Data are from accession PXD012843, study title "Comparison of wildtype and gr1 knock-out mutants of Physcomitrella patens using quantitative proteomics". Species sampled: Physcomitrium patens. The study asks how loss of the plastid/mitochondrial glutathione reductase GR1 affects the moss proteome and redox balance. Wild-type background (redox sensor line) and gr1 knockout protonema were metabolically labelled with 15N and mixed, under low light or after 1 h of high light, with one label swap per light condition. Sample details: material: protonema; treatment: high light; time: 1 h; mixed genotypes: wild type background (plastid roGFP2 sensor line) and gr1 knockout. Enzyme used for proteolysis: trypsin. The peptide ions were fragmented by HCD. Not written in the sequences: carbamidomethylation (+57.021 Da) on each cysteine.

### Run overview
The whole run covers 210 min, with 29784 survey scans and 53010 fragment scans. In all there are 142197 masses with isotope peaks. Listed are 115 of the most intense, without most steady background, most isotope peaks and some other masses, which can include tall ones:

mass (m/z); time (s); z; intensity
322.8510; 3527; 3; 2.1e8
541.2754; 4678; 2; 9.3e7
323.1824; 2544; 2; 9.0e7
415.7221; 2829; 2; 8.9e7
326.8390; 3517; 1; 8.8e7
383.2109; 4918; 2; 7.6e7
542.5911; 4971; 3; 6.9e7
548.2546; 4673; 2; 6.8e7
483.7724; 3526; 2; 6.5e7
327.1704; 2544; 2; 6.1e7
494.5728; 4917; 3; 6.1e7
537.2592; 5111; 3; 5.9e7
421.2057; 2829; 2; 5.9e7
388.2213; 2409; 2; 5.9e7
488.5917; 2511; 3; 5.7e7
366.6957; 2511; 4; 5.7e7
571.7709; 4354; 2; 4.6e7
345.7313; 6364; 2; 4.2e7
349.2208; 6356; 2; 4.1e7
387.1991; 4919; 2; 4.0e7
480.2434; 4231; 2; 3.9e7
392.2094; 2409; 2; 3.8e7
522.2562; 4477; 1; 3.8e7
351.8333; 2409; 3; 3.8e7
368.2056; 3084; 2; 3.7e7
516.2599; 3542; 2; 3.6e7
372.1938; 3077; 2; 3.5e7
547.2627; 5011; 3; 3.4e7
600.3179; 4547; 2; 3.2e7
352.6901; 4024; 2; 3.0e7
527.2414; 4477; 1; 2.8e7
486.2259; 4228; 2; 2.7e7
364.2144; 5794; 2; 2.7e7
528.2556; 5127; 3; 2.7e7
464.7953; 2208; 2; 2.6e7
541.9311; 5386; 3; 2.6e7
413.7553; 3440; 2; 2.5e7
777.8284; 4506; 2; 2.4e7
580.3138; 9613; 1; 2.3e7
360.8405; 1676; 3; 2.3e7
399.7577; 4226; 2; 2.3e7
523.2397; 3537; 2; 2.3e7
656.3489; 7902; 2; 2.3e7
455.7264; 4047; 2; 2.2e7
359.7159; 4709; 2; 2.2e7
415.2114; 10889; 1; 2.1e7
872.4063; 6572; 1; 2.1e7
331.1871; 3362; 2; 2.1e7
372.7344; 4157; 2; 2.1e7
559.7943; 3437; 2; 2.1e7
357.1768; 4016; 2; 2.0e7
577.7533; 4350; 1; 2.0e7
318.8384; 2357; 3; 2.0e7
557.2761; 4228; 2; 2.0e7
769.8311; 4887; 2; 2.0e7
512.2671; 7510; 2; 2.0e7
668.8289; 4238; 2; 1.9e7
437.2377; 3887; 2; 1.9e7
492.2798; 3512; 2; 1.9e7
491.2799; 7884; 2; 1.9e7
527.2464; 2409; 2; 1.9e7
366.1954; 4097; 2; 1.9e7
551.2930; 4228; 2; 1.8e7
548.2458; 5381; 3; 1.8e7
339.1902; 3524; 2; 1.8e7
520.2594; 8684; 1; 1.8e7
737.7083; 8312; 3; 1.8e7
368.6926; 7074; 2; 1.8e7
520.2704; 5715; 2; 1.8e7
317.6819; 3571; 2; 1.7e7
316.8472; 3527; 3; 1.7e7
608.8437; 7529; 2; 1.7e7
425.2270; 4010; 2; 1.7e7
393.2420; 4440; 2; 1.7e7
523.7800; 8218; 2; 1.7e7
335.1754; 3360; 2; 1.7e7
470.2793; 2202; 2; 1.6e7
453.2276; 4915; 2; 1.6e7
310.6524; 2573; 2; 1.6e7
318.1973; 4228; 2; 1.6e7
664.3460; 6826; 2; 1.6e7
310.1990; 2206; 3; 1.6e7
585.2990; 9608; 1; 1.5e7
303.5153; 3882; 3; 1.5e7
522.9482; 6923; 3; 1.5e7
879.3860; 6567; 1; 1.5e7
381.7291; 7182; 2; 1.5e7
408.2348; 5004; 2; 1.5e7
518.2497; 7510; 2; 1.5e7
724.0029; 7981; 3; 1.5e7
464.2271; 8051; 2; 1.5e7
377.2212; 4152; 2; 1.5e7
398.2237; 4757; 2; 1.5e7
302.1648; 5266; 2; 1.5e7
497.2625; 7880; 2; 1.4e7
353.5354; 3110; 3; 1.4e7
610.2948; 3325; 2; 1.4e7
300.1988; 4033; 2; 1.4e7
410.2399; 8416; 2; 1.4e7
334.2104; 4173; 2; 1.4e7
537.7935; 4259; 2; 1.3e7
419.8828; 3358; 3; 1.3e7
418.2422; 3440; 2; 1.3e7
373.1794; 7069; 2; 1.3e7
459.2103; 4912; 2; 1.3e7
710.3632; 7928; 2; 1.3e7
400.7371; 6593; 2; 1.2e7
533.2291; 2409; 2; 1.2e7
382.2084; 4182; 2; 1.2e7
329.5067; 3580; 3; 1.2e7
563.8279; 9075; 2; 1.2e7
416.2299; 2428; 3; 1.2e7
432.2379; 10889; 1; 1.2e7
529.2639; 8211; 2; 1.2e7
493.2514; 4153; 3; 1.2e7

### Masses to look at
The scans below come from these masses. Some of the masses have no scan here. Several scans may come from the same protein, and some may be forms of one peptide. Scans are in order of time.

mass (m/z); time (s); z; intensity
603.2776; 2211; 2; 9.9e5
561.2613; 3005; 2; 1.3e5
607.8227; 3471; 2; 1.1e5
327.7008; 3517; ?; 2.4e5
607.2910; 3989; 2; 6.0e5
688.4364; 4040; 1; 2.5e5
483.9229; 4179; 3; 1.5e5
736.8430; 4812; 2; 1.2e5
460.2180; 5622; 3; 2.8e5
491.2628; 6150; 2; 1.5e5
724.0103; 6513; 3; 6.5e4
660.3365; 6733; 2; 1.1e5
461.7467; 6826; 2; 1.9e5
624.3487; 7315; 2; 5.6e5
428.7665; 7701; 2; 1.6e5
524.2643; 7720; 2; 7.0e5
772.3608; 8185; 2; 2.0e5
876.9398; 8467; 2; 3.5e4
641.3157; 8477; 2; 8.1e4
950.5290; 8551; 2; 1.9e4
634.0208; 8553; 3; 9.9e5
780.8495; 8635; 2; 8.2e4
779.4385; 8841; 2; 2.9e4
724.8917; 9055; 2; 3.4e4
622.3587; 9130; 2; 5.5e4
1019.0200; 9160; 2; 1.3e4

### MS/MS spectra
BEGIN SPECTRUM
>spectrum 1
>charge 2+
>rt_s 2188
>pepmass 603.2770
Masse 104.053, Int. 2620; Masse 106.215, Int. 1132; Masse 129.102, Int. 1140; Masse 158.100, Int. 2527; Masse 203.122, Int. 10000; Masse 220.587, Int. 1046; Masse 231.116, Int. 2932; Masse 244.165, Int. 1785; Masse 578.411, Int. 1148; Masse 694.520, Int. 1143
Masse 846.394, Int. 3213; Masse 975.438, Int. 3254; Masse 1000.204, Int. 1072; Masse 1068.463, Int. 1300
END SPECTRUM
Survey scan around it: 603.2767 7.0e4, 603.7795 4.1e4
Ranking: {"MVEGNDTNTPK": 0.90}
From: Uncharacterized protein (LOC112285917, A0A7I4EEG0)
Matched peaks:
| m/z | ion |
|---|---|
| 104.053 | immonium M |
| 129.102 | y1-H2O |
| 203.122 | a2 |
| 231.116 | b2 |
| 244.165 | y2 |
| 846.394 | y8 |
| 975.438 | y9 |

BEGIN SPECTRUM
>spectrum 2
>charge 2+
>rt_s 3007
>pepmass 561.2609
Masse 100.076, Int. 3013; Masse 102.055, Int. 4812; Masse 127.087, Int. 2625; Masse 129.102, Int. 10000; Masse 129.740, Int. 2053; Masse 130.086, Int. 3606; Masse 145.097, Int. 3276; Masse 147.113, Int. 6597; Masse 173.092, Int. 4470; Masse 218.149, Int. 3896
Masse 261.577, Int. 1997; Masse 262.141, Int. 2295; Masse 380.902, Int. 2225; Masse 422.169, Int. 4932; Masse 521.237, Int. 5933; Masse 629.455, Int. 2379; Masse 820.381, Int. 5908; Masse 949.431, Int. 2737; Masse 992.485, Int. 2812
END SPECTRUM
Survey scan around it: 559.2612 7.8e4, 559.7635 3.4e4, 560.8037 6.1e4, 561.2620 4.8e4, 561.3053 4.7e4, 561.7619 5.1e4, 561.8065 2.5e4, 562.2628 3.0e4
Ranking: {"ATEGEIVCDK": 0.99}
From: Proteasome subunit beta (LOC112283549, A9S713)
Matched peaks:
| m/z | ion |
|---|---|
| 102.055 | immonium E |
| 129.102 | y1-H2O |
| 130.086 | y1-NH3 |
| 145.097 | a2 |
| 147.113 | y1 |
| 173.092 | b2 |
| 262.141 | y2 |
| 422.169 | y3 |
| 521.237 | y4 |
| 820.381 | y7 |
| 949.431 | y8 |

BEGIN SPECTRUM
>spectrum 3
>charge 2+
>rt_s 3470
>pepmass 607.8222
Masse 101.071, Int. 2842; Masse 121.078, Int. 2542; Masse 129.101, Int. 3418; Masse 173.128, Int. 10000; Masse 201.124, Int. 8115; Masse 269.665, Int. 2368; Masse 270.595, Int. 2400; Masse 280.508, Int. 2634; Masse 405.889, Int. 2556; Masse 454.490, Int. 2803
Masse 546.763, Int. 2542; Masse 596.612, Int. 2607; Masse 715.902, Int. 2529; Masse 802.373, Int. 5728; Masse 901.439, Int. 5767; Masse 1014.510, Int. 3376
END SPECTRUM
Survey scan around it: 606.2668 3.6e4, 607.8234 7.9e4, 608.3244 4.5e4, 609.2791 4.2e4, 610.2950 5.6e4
Ranking: {"TVIVDSQGPGNK": 0.90}
From: Phospholipase D (LOC112291313, A0A2K1JHA5)
Matched peaks:
| m/z | ion |
|---|---|
| 101.071 | immonium Q |
| 129.101 | y1-H2O |
| 173.128 | a2 |
| 201.124 | b2 |
| 802.373 | y8 |
| 901.439 | y9 |
| 1014.510 | y10 |

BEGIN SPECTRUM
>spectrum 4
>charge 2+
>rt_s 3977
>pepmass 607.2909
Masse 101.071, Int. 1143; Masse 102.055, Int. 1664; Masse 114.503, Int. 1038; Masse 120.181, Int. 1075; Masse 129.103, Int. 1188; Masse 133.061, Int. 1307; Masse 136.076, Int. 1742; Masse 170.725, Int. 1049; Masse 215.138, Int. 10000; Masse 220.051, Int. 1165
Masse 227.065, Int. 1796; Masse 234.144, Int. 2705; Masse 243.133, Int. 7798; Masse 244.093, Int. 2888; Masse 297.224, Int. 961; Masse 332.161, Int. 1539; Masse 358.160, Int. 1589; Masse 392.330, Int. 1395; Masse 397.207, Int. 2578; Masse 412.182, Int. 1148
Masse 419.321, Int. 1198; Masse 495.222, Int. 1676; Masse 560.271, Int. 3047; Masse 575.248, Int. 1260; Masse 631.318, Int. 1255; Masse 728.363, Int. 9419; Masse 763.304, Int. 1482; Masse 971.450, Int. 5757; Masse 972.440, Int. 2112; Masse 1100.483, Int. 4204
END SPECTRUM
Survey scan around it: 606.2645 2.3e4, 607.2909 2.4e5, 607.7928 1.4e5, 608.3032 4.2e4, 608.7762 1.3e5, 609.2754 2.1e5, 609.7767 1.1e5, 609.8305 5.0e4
Ranking: {"IEDQPAYYSK": 0.99}
From: Uncharacterized protein (LOC112277644, A0A7I4CT72)
Matched peaks:
| m/z | ion |
|---|---|
| 101.071 | immonium Q |
| 102.055 | immonium E |
| 129.103 | y1-H2O |
| 136.076 | immonium Y |
| 215.138 | a2 |
| 234.144 | y2 |
| 243.133 | b2 |
| 244.093 | internal-DQ |
| 332.161 | internal-PAY |
| 358.160 | b3 |
| 397.207 | y3 |
| 412.182 | internal-DQPA |
| 495.222 | internal-PAYY |
| 560.271 | y4 |
| 631.318 | y5 |
| 728.363 | y6 |
| 971.450 | y8 |
| 1100.483 | y9 |

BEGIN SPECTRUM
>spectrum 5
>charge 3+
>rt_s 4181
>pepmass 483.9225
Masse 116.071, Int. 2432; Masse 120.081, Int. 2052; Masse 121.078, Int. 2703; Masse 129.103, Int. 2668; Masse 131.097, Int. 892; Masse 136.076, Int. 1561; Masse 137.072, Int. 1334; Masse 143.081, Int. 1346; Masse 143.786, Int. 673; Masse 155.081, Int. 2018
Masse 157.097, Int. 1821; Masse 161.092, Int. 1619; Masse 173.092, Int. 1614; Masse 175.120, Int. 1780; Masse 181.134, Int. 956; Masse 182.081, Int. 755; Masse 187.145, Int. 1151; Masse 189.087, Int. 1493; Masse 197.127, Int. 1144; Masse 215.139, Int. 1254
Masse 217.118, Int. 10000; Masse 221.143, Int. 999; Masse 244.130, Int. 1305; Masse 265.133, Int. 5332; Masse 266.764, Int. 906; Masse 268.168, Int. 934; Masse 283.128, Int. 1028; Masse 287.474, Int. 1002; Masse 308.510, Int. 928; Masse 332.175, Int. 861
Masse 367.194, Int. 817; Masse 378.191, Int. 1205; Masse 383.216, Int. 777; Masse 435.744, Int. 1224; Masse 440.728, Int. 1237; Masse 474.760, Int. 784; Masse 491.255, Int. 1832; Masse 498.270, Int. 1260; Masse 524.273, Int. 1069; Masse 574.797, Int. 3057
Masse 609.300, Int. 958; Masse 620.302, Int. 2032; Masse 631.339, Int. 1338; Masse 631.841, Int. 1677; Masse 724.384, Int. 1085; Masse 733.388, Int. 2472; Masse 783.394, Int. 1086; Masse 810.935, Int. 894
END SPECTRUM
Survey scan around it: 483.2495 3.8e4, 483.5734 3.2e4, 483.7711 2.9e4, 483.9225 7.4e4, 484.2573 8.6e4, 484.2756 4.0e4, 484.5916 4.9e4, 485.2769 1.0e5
Ranking: {"STLTADKLESTAGR": 0.99}
From: 60S ribosomal protein L27 (LOC112275679, A9TVF9)
Matched peaks:
| m/z | ion |
|---|---|
| 161.092 | a2 |
| 175.120 | y1 |
| 189.087 | b2 |
| 367.194 | y7++ |
| 491.255 | y5 |
| 524.273 | y10++ |
| 574.797 | y11++ |
| 620.302 | y6 |
| 631.339 | y12++ |
| 631.841 | y12++ iso1 |
| 733.388 | y7 |

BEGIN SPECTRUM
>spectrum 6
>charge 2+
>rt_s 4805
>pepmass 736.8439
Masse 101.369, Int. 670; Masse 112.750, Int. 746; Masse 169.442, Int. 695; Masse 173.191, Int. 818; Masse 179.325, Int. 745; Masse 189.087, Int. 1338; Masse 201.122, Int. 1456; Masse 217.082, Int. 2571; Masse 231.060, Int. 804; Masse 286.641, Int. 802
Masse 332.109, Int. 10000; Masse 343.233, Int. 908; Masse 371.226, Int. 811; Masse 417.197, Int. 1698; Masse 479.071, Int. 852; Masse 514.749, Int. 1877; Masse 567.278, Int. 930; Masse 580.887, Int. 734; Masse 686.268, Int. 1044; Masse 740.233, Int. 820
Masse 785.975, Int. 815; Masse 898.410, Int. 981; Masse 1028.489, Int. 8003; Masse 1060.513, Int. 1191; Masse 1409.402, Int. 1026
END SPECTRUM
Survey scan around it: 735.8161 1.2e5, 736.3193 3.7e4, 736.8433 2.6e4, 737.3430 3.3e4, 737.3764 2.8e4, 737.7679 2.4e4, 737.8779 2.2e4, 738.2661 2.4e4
Ranking: {"SEDIPETNDEPVK": 0.90}
From: Protein disulfide-isomerase (LOC112284935, A9U0W2)
Matched peaks:
| m/z | ion |
|---|---|
| 189.087 | a2 |
| 217.082 | b2 |
| 332.109 | b3 |
| 343.233 | y3 |
| 514.749 | y9++ |
| 1028.489 | y9 |

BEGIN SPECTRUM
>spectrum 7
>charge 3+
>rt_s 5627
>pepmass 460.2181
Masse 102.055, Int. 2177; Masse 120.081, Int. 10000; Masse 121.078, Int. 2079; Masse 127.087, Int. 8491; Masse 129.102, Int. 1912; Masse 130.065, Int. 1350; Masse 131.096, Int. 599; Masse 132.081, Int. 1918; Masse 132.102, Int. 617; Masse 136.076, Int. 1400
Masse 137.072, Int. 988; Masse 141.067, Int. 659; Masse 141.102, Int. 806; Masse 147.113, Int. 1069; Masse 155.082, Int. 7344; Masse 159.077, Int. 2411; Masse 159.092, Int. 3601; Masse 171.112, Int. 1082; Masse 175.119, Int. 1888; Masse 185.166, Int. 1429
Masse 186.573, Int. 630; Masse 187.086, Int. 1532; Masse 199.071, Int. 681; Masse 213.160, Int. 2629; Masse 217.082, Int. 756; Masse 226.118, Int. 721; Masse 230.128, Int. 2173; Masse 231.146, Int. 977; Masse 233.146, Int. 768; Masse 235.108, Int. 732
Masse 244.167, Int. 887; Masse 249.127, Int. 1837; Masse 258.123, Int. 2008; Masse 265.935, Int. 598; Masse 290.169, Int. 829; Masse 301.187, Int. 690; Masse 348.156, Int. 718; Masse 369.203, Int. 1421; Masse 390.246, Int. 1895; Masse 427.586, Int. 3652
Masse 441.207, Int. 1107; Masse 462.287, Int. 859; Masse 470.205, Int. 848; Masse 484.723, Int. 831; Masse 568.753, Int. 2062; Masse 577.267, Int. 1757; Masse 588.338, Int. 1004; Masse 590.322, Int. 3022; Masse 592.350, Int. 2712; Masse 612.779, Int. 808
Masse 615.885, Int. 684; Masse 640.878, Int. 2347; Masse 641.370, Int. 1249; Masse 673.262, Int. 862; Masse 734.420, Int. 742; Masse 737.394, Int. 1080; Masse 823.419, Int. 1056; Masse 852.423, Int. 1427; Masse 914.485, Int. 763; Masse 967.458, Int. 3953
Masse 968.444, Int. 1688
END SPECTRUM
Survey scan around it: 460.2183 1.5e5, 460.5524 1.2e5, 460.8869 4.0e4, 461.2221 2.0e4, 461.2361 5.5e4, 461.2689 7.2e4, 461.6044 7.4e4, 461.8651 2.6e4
Ranking: {"GPAWDDFEASKR": 0.99}
From: L-ascorbate oxidase (LOC112293700, A0A2K1J6I1)
Matched peaks:
| m/z | ion |
|---|---|
| 102.055 | immonium E |
| 120.081 | immonium F |
| 127.087 | a2 |
| 137.072 | b2-H2O |
| 141.067 | internal-AS-H2O |
| 155.082 | b2 |
| 159.077 | internal-AS |
| 159.092 | immonium W |
| 175.119 | y1 |
| 226.118 | b3 |
| 230.128 | internal-AW-CO |
| 231.146 | y4++ |
| 258.123 | internal-AW |
| 348.156 | internal-FEA |
| 369.203 | y6++ |
| 390.246 | y3 |
| 441.207 | y11+++ |
| 470.205 | internal-PAWD |
| 568.753 | y9-NH3++ |
| 577.267 | y9++ |
| 590.322 | y5 |
| 612.779 | y10++ |
| 737.394 | y6 |
| 852.423 | y7 |
| 967.458 | y8 |

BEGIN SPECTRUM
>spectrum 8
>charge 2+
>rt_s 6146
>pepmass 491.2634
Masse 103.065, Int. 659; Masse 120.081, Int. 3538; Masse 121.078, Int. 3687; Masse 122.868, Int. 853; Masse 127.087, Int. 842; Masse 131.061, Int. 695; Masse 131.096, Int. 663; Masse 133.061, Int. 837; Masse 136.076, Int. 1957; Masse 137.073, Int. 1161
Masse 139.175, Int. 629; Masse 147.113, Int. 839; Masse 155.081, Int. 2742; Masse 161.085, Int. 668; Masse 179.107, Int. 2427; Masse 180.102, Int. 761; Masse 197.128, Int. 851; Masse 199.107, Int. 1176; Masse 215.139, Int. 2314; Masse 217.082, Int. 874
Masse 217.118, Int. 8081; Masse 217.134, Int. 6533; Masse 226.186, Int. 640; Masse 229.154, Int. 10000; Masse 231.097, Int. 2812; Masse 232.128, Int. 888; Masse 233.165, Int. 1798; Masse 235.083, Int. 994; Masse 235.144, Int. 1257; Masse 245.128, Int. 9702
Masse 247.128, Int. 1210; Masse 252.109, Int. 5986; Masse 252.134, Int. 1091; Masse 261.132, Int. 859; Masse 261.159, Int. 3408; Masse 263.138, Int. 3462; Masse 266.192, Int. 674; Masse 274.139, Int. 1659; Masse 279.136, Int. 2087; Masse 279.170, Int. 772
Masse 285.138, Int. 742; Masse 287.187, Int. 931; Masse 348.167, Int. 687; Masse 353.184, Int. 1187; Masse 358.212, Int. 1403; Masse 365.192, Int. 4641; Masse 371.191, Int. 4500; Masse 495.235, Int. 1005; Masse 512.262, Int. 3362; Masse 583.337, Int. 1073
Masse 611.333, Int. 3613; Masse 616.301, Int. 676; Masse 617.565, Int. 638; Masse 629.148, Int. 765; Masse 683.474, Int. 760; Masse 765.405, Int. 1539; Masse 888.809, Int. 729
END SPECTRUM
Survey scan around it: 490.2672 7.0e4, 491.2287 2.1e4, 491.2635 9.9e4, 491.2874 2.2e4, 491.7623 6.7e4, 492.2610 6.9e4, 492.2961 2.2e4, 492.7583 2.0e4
Ranking: {"NHLFVPGPT": 0.99}
From: alanine--glyoxylate transaminase (LOC112274328, A9TY57)
Matched peaks:
| m/z | ion |
|---|---|
| 120.081 | immonium F |
| 199.107 | y2-H2O |
| 217.118 | y2 |
| 235.083 | b2-NH3 |
| 252.109 | b2 |
| 252.134 | internal-PGP |
| 274.139 | y3 |
| 348.167 | b3-NH3 |
| 353.184 | y4-H2O |
| 365.192 | b3 |
| 371.191 | y4 |
| 495.235 | b4-NH3 |
| 512.262 | b4 |
| 583.337 | a5 |
| 611.333 | b5 |
| 765.405 | b7 |

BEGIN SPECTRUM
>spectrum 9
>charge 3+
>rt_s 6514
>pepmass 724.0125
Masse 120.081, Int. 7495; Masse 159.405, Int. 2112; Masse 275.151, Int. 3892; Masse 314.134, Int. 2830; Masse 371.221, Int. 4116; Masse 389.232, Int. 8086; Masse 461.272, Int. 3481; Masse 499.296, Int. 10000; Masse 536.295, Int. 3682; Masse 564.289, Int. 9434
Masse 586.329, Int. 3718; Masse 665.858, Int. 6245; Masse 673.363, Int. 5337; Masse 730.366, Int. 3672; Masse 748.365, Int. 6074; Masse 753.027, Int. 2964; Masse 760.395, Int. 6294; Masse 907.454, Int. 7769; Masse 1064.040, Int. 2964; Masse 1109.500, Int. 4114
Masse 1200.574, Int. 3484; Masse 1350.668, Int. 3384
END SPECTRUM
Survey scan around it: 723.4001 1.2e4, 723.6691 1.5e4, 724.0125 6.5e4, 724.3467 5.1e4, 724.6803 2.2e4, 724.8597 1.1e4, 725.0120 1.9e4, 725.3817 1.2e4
Ranking: {"HAQINPSPDTSDFSSSPLNR": 0.90}
From: RRM domain-containing protein (LOC112291653, A0A7I4AN12)
Matched peaks:
| m/z | ion |
|---|---|
| 120.081 | immonium F |
| 314.134 | internal-PDT |
| 499.296 | y4 |
| 536.295 | a5 |
| 564.289 | b5 |
| 586.329 | y5 |
| 673.363 | y6 |
| 730.366 | b7-H2O |
| 748.365 | b7 |
| 760.395 | y7 |
| 907.454 | y8 |
| 1109.500 | y10 |

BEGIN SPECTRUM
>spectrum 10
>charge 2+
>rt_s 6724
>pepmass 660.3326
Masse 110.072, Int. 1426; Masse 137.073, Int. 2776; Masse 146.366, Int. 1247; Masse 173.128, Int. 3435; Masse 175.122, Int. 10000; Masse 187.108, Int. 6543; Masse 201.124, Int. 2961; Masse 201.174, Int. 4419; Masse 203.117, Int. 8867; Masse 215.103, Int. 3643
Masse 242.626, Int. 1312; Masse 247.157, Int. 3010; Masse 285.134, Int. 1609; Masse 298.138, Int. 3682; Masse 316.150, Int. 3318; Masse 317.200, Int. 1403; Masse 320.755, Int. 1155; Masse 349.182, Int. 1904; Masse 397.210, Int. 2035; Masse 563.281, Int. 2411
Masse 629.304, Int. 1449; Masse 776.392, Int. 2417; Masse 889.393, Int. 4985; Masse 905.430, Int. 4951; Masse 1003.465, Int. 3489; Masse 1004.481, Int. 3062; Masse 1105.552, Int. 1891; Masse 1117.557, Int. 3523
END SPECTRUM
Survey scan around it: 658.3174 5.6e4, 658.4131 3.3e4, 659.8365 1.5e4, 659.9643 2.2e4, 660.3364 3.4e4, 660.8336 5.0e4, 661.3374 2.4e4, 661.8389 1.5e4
Ranking: {"DVTVENVVDSSR": 0.90}
From: NECAP PHear domain-containing protein (LOC112289754, A0A2K1JPI3)
Matched peaks:
| m/z | ion |
|---|---|
| 173.128 | internal-VT-CO |
| 175.122 | y1 |
| 187.108 | a2 |
| 201.124 | internal-VT |
| 215.103 | b2 |
| 298.138 | b3-H2O |
| 316.150 | b3 |
| 349.182 | y3 |
| 397.210 | b4-H2O |
| 563.281 | y5 |
| 776.392 | y7 |
| 905.430 | y8 |
| 1004.481 | y9 |
| 1105.552 | y10 |

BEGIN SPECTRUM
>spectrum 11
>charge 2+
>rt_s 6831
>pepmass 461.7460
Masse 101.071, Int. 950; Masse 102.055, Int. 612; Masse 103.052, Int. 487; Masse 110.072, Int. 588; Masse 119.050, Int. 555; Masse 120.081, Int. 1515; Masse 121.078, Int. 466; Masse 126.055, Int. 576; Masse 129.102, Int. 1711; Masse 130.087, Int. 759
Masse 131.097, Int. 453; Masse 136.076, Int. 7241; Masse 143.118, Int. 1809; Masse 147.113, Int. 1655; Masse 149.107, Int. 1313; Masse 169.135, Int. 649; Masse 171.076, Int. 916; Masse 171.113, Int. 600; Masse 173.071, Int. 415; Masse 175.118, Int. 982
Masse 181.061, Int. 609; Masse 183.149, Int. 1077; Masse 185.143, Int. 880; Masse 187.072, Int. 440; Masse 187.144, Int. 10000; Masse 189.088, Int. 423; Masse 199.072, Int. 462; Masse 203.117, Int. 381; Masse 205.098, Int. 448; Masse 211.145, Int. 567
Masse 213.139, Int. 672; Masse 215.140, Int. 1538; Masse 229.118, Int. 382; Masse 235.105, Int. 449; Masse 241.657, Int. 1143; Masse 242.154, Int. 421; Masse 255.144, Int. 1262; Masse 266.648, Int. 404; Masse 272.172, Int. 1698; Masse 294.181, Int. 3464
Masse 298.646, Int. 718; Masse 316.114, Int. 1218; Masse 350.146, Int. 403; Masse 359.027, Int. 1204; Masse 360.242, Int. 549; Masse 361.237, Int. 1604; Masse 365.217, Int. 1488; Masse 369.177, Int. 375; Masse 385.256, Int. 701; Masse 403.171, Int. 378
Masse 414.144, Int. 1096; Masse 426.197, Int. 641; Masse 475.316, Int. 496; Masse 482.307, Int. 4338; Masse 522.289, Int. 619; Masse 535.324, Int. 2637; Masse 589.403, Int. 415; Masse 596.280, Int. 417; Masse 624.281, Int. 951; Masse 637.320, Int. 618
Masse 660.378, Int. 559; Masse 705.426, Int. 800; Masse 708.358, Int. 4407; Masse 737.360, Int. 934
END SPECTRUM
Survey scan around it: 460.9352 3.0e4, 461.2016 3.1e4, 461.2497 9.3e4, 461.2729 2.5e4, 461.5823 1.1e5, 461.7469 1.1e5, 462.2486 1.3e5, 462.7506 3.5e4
Ranking: {"TLADEVFK": 0.98}
From: Citrate synthase (LOC112275853, A0A2K1IIL3)
Matched peaks:
| m/z | ion |
|---|---|
| 102.055 | immonium E |
| 120.081 | immonium F |
| 129.102 | y1-H2O |
| 130.087 | y1-NH3 |
| 147.113 | y1 |
| 187.144 | a2 |
| 215.140 | b2 |
| 294.181 | y2 |
| 316.114 | internal-ADE |
| 522.289 | y4 |
| 637.320 | y5 |
| 708.358 | y6 |

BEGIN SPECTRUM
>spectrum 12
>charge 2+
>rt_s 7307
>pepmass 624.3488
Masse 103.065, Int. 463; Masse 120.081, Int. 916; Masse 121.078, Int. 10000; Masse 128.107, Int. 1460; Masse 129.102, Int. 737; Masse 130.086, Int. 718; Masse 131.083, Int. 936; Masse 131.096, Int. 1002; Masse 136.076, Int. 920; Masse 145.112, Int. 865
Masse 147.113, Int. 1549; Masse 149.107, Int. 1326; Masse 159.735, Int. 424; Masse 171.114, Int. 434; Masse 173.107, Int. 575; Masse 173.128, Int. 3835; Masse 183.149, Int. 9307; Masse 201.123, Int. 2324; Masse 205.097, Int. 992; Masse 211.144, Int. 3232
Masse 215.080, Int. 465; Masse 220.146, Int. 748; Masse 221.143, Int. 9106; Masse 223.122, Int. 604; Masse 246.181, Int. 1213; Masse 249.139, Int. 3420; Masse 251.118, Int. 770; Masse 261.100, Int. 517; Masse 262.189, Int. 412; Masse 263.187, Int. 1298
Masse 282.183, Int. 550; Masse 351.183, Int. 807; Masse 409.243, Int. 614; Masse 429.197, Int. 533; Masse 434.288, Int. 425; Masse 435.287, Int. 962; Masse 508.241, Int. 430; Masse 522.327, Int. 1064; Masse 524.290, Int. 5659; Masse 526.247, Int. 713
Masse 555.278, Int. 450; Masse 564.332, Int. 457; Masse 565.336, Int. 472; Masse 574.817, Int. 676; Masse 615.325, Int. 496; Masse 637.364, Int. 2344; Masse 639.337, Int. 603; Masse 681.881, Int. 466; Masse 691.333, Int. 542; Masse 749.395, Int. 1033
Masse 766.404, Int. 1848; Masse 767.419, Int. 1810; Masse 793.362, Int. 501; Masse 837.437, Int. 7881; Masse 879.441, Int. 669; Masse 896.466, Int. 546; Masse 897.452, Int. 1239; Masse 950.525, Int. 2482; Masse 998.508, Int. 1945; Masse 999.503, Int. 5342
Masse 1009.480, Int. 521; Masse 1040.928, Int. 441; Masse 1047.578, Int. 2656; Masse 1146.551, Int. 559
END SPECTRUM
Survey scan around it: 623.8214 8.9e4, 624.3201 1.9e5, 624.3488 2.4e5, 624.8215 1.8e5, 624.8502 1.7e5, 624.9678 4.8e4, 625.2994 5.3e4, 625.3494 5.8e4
Ranking: {"VTPIAEDIYVK": 0.99}
From: Uncharacterized protein (PHYPA_023596, A9SRQ5)
Matched peaks:
| m/z | ion |
|---|---|
| 129.102 | y1-H2O |
| 130.086 | y1-NH3 |
| 136.076 | immonium Y |
| 147.113 | y1 |
| 173.128 | a2 |
| 201.123 | b2 |
| 246.181 | y2 |
| 282.183 | internal-PIA |
| 409.243 | y3 |
| 429.197 | internal-IAED |
| 522.327 | y4 |
| 524.290 | y9++ |
| 574.817 | y10++ |
| 637.364 | y5 |
| 639.337 | internal-PIAEDI |
| 766.404 | y6 |
| 837.437 | y7 |
| 950.525 | y8 |
| 1047.578 | y9 |

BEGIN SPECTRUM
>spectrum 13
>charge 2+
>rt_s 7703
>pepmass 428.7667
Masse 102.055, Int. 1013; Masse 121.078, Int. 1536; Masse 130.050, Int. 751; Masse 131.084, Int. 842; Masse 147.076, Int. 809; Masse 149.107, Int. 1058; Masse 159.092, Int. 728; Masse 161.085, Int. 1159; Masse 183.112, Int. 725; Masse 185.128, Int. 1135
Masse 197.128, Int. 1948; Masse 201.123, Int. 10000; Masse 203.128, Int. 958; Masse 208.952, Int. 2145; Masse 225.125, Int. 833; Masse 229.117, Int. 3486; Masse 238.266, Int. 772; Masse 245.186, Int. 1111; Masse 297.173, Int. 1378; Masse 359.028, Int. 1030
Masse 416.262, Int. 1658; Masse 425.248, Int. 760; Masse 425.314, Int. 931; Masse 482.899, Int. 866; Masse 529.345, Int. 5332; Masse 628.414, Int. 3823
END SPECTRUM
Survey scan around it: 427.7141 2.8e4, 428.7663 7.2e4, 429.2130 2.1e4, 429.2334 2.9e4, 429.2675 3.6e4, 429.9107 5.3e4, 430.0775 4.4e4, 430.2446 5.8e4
Ranking: {"DLVLQIR": 0.50}
From: Peptidase C14 caspase domain-containing protein (LOC112283462, A0A2K1L8Y7), if the peptide is right
Matched peaks:
| m/z | ion |
|---|---|
| 201.123 | a2 |
| 229.117 | b2 |
| 416.262 | y3 |
| 529.345 | y4 |
| 628.414 | y5 |

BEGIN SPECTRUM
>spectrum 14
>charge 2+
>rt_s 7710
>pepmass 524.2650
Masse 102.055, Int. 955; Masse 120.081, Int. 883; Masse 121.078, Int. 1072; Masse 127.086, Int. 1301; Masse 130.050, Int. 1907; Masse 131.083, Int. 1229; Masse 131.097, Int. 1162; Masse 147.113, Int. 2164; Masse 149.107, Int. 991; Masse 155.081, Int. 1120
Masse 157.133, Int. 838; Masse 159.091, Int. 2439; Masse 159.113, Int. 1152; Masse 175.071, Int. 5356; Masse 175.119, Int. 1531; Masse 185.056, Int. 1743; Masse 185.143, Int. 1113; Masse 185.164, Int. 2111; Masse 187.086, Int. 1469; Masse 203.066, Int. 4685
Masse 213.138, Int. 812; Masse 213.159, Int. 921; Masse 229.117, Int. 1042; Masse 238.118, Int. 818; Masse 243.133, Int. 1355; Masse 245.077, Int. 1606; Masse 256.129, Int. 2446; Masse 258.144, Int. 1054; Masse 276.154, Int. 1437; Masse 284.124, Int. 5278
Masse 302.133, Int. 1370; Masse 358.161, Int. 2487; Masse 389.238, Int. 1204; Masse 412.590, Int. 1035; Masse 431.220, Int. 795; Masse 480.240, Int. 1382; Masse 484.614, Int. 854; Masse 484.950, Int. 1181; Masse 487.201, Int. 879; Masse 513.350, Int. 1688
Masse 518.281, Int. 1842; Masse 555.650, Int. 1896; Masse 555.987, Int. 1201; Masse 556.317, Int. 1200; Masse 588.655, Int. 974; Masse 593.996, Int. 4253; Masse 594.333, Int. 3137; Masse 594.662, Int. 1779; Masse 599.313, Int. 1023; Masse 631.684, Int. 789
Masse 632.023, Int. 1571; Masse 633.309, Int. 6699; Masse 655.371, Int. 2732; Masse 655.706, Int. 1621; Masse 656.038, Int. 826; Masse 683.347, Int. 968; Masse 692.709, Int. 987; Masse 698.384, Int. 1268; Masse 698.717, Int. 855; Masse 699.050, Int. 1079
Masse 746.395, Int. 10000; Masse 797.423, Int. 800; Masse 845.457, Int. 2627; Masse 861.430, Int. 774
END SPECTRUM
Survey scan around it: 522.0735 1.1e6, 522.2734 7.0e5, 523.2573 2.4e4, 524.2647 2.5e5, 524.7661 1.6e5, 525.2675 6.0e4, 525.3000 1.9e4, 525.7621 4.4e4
Ranking: {"DSVIDELEK": 0.99}
From: Uncharacterized protein (LOC112277644, A0A7I4CT72)
Matched peaks:
| m/z | ion |
|---|---|
| 102.055 | immonium E |
| 147.113 | y1 |
| 175.071 | a2 |
| 185.056 | b2-H2O |
| 203.066 | b2 |
| 258.144 | y2-H2O |
| 276.154 | y2 |
| 284.124 | b3-H2O |
| 302.133 | b3 |
| 358.161 | internal-IDE |
| 389.238 | y3 |
| 487.201 | internal-DELE |
| 518.281 | y4 |
| 633.309 | y5 |
| 746.395 | y6 |
| 845.457 | y7 |

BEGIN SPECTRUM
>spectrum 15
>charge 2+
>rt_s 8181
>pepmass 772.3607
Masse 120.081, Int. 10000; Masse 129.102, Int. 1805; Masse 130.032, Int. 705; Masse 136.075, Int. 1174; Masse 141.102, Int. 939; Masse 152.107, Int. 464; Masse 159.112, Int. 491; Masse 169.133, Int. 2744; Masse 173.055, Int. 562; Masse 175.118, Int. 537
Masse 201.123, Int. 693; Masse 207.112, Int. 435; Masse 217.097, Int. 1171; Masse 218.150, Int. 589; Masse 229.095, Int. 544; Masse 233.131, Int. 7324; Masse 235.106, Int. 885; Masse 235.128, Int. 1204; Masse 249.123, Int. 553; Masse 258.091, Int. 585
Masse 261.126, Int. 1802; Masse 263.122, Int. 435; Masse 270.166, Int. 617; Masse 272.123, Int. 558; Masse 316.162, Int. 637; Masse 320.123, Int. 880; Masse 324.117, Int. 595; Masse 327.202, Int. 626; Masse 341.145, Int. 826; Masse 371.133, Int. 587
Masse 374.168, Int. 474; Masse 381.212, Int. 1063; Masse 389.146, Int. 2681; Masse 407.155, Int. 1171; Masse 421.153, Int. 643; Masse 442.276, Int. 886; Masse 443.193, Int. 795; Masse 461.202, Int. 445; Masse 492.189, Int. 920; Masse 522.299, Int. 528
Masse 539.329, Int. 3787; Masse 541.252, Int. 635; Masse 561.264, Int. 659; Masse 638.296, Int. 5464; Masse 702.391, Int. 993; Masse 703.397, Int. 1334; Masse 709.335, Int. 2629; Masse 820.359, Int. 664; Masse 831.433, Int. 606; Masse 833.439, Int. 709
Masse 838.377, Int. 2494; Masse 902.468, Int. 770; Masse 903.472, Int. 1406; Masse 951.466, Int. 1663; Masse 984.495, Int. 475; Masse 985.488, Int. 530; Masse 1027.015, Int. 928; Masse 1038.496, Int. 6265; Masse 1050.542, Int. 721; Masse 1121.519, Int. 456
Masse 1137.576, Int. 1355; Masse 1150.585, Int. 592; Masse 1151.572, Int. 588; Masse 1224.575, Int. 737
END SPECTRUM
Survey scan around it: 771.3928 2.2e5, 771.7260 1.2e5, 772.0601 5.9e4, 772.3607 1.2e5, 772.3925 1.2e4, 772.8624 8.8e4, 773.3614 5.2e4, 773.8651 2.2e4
Ranking: {"GDFSVSLEAPCYAK": 0.99}
From: Uncharacterized protein (LOC112277644, A0A7I4CT72)
Matched peaks:
| m/z | ion |
|---|---|
| 120.081 | immonium F |
| 129.102 | y1-H2O |
| 136.075 | immonium Y |
| 173.055 | b2 |
| 201.123 | y2-NH3 |
| 207.112 | internal-FS-CO |
| 217.097 | internal-FS-H2O |
| 218.150 | y2 |
| 235.106 | internal-FS |
| 258.091 | internal-PC |
| 320.123 | b3 |
| 381.212 | y3 |
| 389.146 | b4-H2O |
| 407.155 | b4 |
| 421.153 | internal-PCY |
| 492.189 | internal-APCY |
| 541.252 | y4 |
| 638.296 | y5 |
| 709.335 | y6 |
| 820.359 | y7-H2O |
| 838.377 | y7 |
| 951.466 | y8 |
| 1038.496 | y9 |
| 1137.576 | y10 |
| 1224.575 | y11 |

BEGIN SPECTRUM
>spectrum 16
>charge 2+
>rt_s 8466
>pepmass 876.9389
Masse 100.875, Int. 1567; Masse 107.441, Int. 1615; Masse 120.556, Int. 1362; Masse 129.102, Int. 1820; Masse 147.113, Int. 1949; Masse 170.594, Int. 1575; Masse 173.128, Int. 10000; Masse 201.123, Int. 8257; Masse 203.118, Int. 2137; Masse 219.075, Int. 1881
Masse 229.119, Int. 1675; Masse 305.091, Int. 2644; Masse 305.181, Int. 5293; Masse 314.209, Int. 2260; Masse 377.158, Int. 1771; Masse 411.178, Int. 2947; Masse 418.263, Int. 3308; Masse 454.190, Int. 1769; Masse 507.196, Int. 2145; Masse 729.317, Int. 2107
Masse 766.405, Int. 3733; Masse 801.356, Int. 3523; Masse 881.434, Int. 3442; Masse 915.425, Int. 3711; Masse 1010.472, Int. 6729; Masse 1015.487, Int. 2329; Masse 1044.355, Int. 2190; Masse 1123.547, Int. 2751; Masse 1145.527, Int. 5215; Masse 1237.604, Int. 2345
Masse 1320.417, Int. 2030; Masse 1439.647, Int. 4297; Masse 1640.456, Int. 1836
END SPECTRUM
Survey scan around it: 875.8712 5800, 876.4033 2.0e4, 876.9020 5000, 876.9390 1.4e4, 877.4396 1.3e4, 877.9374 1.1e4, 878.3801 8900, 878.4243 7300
Ranking: {"SLLDSNLEDGQYISAK": 0.99}
From: glutamate synthase (NADH) (LOC112291706, A0A2K1JGX6)
Matched peaks:
| m/z | ion |
|---|---|
| 129.102 | y1-H2O |
| 147.113 | y1 |
| 173.128 | a2 |
| 201.123 | b2 |
| 229.119 | internal-LD |
| 305.181 | y3 |
| 314.209 | b3 |
| 418.263 | y4 |
| 766.405 | y7 |
| 881.434 | y8 |
| 1010.472 | y9 |
| 1123.547 | y10 |
| 1237.604 | y11 |
| 1439.647 | y13 |

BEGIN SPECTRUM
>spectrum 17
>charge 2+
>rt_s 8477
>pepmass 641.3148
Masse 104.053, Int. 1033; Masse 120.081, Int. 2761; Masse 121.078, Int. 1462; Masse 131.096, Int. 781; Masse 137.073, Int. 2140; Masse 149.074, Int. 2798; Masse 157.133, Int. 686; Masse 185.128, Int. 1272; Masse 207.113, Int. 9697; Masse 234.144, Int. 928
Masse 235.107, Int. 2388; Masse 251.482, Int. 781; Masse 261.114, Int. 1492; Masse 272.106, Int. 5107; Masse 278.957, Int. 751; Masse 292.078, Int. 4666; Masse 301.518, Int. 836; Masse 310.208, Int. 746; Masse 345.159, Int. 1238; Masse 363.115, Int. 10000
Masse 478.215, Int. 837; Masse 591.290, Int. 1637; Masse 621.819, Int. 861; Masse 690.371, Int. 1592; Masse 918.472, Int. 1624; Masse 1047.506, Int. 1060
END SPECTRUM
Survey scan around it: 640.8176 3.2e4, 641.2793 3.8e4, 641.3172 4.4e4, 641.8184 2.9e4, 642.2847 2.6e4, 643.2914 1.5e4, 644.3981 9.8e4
Ranking: {"SFEDIVLDESK": 0.99}
From: Protein disulfide-isomerase (LOC112284935, A9U0W2)
Matched peaks:
| m/z | ion |
|---|---|
| 120.081 | immonium F |
| 207.113 | a2 |
| 234.144 | y2 |
| 235.107 | b2 |
| 478.215 | y4 |
| 591.290 | y5 |
| 690.371 | y6 |
| 918.472 | y8 |
| 1047.506 | y9 |

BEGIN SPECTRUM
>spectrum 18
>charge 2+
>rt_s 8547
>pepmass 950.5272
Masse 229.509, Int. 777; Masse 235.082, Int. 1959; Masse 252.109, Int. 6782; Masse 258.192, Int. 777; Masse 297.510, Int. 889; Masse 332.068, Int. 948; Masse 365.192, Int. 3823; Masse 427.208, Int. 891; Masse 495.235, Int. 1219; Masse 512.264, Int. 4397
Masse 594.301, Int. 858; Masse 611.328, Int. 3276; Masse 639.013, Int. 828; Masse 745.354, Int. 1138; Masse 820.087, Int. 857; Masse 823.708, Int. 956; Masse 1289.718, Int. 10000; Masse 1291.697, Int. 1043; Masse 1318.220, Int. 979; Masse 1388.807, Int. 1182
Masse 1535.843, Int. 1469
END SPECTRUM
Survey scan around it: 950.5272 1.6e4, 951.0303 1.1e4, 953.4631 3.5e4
Relative to scan 8, this peptide measures about 918.53 Da heavier. The peaks in common include that scan's b2, b3, b4 and b5. Moved by the same mass: scan 8's y4 to 1289.718 (y12 here).
Ranking: {"NHLFVPGPTNVPEPILR": 0.90}
From: alanine--glyoxylate transaminase (LOC112274328, A9TY57)
Matched peaks:
| m/z | ion |
|---|---|
| 235.082 | b2-NH3 |
| 252.109 | b2 |
| 365.192 | b3 |
| 495.235 | b4-NH3 |
| 512.264 | b4 |
| 594.301 | b5-NH3 |
| 611.328 | b5 |
| 1289.718 | y12 |
| 1535.843 | y14 |

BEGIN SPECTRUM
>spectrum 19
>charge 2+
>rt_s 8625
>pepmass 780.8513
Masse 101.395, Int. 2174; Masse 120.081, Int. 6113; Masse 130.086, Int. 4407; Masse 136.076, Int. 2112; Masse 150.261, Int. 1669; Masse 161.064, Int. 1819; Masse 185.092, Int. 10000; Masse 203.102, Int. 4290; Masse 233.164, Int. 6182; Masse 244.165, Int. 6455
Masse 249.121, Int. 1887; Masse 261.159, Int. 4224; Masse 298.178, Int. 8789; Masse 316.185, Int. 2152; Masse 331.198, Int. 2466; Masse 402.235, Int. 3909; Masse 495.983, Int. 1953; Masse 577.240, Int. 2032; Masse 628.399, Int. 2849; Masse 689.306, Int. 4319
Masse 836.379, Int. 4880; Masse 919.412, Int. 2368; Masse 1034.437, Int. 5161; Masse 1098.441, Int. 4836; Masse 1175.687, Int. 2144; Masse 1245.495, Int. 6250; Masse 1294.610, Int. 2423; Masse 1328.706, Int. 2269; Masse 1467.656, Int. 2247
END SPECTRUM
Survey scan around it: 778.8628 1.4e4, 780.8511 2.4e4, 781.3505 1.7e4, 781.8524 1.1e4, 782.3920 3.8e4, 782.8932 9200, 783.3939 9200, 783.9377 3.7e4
Ranking: {"TTLFDM(ox)FGDDASPK": 0.99}
From: Peptidase C14 caspase domain-containing protein (LOC112283462, A0A2K1L8Y7)
Matched peaks:
| m/z | ion |
|---|---|
| 120.081 | immonium F |
| 130.086 | y1-NH3 |
| 185.092 | b2-H2O |
| 203.102 | b2 |
| 233.164 | internal-LF-CO |
| 244.165 | y2 |
| 261.159 | internal-LF |
| 298.178 | b3-H2O |
| 316.185 | b3 |
| 331.198 | y3 |
| 402.235 | y4 |
| 689.306 | y7 |
| 836.379 | y8 |
| 919.412 | y9-CH4SO |
| 1034.437 | y10-CH4SO |
| 1098.441 | y10 |
| 1245.495 | y11 |

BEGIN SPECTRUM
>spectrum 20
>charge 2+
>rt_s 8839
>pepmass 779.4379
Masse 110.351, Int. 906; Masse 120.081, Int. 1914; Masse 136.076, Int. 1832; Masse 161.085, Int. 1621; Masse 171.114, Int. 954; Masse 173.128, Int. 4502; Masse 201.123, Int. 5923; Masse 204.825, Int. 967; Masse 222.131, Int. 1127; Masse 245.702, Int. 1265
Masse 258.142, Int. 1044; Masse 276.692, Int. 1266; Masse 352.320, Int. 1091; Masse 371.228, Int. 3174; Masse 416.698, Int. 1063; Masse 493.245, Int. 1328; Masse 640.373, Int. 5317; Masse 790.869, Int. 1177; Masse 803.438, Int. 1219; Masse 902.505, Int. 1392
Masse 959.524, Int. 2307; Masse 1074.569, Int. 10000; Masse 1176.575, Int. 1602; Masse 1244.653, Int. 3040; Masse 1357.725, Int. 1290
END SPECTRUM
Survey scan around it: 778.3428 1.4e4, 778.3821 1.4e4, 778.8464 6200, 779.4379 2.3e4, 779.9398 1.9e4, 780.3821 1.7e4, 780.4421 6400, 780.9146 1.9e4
Ranking: {"TVIGIN(deam)GVYPGPTIR": 0.99}
From: L-ascorbate oxidase (LOC112293700, A0A2K1J6I1)
Matched peaks:
| m/z | ion |
|---|---|
| 136.076 | immonium Y |
| 173.128 | a2 |
| 201.123 | b2 |
| 371.228 | b4 |
| 640.373 | y6 |
| 803.438 | y7 |
| 902.505 | y8 |
| 959.524 | y9 |
| 1074.569 | y10 |
| 1244.653 | y12 |
| 1357.725 | y13 |

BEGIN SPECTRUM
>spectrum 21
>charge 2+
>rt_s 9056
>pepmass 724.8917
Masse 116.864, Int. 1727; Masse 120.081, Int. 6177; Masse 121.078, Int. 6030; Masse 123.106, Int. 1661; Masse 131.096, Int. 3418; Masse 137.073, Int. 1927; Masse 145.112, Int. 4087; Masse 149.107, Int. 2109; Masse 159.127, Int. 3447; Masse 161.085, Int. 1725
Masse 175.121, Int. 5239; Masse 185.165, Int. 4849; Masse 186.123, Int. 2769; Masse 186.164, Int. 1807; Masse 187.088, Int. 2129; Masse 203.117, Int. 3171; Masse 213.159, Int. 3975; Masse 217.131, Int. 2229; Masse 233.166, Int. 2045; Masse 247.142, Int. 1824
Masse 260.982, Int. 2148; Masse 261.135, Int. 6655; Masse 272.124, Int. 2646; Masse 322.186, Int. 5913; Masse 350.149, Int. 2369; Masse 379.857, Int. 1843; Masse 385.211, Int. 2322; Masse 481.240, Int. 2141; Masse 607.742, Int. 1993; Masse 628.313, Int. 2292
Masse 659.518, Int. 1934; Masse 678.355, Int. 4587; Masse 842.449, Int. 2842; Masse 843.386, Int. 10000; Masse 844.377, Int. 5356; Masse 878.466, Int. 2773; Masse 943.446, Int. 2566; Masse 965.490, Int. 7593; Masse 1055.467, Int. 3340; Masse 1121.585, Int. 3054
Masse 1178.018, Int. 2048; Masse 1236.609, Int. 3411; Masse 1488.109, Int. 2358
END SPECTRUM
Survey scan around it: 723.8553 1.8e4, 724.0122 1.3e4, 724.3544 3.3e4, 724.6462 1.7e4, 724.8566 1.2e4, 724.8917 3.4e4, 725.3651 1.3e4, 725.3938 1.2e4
Ranking: {"LVDGVSSIGAIDFR": 0.99}
From: alanine--glyoxylate transaminase (LOC112274328, A9TY57)
Matched peaks:
| m/z | ion |
|---|---|
| 120.081 | immonium F |
| 175.121 | y1 |
| 185.165 | a2 |
| 213.159 | b2 |
| 272.124 | internal-VDG |
| 322.186 | y2 |
| 385.211 | b4 |
| 678.355 | y6 |
| 878.466 | y8 |
| 965.490 | y9 |
| 1121.585 | y11 |
| 1236.609 | y12 |

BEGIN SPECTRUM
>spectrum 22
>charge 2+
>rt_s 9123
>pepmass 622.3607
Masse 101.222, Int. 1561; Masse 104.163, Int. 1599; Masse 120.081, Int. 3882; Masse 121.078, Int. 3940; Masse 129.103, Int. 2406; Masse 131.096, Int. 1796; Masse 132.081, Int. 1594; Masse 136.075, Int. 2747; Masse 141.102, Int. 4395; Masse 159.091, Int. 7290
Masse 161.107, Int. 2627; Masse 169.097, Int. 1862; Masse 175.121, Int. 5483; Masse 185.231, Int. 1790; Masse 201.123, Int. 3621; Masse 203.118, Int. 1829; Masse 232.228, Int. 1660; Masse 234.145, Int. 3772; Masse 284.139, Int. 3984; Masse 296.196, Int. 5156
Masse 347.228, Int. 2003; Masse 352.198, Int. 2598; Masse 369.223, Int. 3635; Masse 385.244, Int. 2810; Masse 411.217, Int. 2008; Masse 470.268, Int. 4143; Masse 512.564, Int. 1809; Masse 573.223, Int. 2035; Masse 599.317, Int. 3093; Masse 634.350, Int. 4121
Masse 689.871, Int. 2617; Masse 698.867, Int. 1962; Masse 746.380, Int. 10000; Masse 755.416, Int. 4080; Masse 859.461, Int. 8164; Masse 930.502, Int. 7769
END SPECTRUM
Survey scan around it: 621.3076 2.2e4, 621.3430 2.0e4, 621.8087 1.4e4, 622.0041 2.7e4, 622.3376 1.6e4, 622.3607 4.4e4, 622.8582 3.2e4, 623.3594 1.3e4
Ranking: {"LSIAIFETPPR": 0.90}
From: Uncharacterized protein (LOC112277644, A0A7I4CT72)
Matched peaks:
| m/z | ion |
|---|---|
| 120.081 | immonium F |
| 175.121 | y1 |
| 201.123 | b2 |
| 296.196 | b3-H2O |
| 352.198 | y3-NH3 |
| 369.223 | y3 |
| 385.244 | b4 |
| 470.268 | y4 |
| 599.317 | y5 |
| 746.380 | y6 |
| 859.461 | y7 |
| 930.502 | y8 |

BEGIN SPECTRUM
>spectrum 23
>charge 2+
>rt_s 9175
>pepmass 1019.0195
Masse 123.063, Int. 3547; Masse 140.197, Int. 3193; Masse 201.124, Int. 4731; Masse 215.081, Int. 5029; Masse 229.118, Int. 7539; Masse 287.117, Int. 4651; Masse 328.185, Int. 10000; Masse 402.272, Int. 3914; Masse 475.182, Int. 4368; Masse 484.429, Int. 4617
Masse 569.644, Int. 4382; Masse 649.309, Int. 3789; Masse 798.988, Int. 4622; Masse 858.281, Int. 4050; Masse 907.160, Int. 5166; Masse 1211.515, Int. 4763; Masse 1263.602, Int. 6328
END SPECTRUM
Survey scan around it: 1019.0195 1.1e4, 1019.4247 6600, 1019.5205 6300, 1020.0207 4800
Ranking: {"DLVVTVM(ox)SAM(ox)GEEQIAALK": 0.35}
From: Eukaryotic translation initiation factor 5A (LOC112290626, A9T3D3), if the peptide is right
Matched peaks:
| m/z | ion |
|---|---|
| 201.124 | a2 |
| 229.118 | b2 |
| 328.185 | b3 |
| 402.272 | y4 |
| 1263.602 | y12 |

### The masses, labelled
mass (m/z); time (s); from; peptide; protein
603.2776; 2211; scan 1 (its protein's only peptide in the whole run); MVEGNDTNTPK; Uncharacterized protein (A0A7I4EEG0) (rests on one peptide)
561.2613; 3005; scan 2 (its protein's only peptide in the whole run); ATEGEIVCDK; Proteasome subunit beta (A9S713) (rests on one peptide)
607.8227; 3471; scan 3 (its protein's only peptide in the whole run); TVIVDSQGPGNK; Phospholipase D (A0A2K1JHA5) (rests on one peptide)
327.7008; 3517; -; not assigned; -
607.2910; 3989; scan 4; IEDQPAYYSK; Uncharacterized protein (A0A7I4CT72)
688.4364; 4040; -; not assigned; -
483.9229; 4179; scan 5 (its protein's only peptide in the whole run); STLTADKLESTAGR; 60S ribosomal protein L27 (A9TVF9) (rests on one peptide)
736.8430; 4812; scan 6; SEDIPETNDEPVK; Protein disulfide-isomerase (A9U0W2)
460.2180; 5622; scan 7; GPAWDDFEASKR; L-ascorbate oxidase (A0A2K1J6I1)
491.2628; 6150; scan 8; NHLFVPGPT; alanine--glyoxylate transaminase (A9TY57)
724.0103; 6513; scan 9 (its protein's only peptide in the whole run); HAQINPSPDTSDFSSSPLNR; RRM domain-containing protein (A0A7I4AN12) (rests on one peptide)
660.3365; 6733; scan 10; DVTVENVVDSSR; NECAP PHear domain-containing protein (A0A2K1JPI3)
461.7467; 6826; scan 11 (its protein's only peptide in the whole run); TLADEVFK; Citrate synthase (A0A2K1IIL3) (rests on one peptide)
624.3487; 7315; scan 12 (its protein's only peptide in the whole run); VTPIAEDIYVK; Uncharacterized protein (A9SRQ5) (rests on one peptide)
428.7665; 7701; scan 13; DLVLQIR (only a guess); Peptidase C14 caspase domain-containing protein (A0A2K1L8Y7), if the peptide is right
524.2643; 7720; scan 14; DSVIDELEK; Uncharacterized protein (A0A7I4CT72)
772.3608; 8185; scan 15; GDFSVSLEAPCYAK; Uncharacterized protein (A0A7I4CT72)
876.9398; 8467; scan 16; SLLDSNLEDGQYISAK; glutamate synthase (NADH) (A0A2K1JGX6)
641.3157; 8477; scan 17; SFEDIVLDESK; Protein disulfide-isomerase (A9U0W2)
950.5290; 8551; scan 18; NHLFVPGPTNVPEPILR; alanine--glyoxylate transaminase (A9TY57)
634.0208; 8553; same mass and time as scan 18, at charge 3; NHLFVPGPTNVPEPILR; alanine--glyoxylate transaminase (A9TY57)
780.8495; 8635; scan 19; TTLFDM(ox)FGDDASPK; Peptidase C14 caspase domain-containing protein (A0A2K1L8Y7)
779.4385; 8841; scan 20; TVIGIN(deam)GVYPGPTIR; L-ascorbate oxidase (A0A2K1J6I1)
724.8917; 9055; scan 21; LVDGVSSIGAIDFR; alanine--glyoxylate transaminase (A9TY57)
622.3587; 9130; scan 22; LSIAIFETPPR; Uncharacterized protein (A0A7I4CT72)
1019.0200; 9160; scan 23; DLVVTVM(ox)SAM(ox)GEEQIAALK (only a guess); Eukaryotic translation initiation factor 5A (A9T3D3), if the peptide is right

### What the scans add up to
- Scans 4, 14, 15 and 22: 4 peptides of Uncharacterized protein (LOC112277644, A0A7I4CT72). These scans cover residues 26-34, 55-78 and 130-140 of its 169 residues.
- Scans 6 and 17: 2 peptides of Protein disulfide-isomerase (LOC112284935, A9U0W2). These scans cover residues 355-367 and 373-383 of its 513 residues.
- Scans 7 and 20: 2 peptides of L-ascorbate oxidase (LOC112293700, A0A2K1J6I1). These scans cover residues 56-70 and 345-356 of its 588 residues.
- Scans 8, 18 and 21: 3 peptides of alanine--glyoxylate transaminase (LOC112274328, A9TY57). These scans cover residues 10-26 and 173-186 of its 402 residues.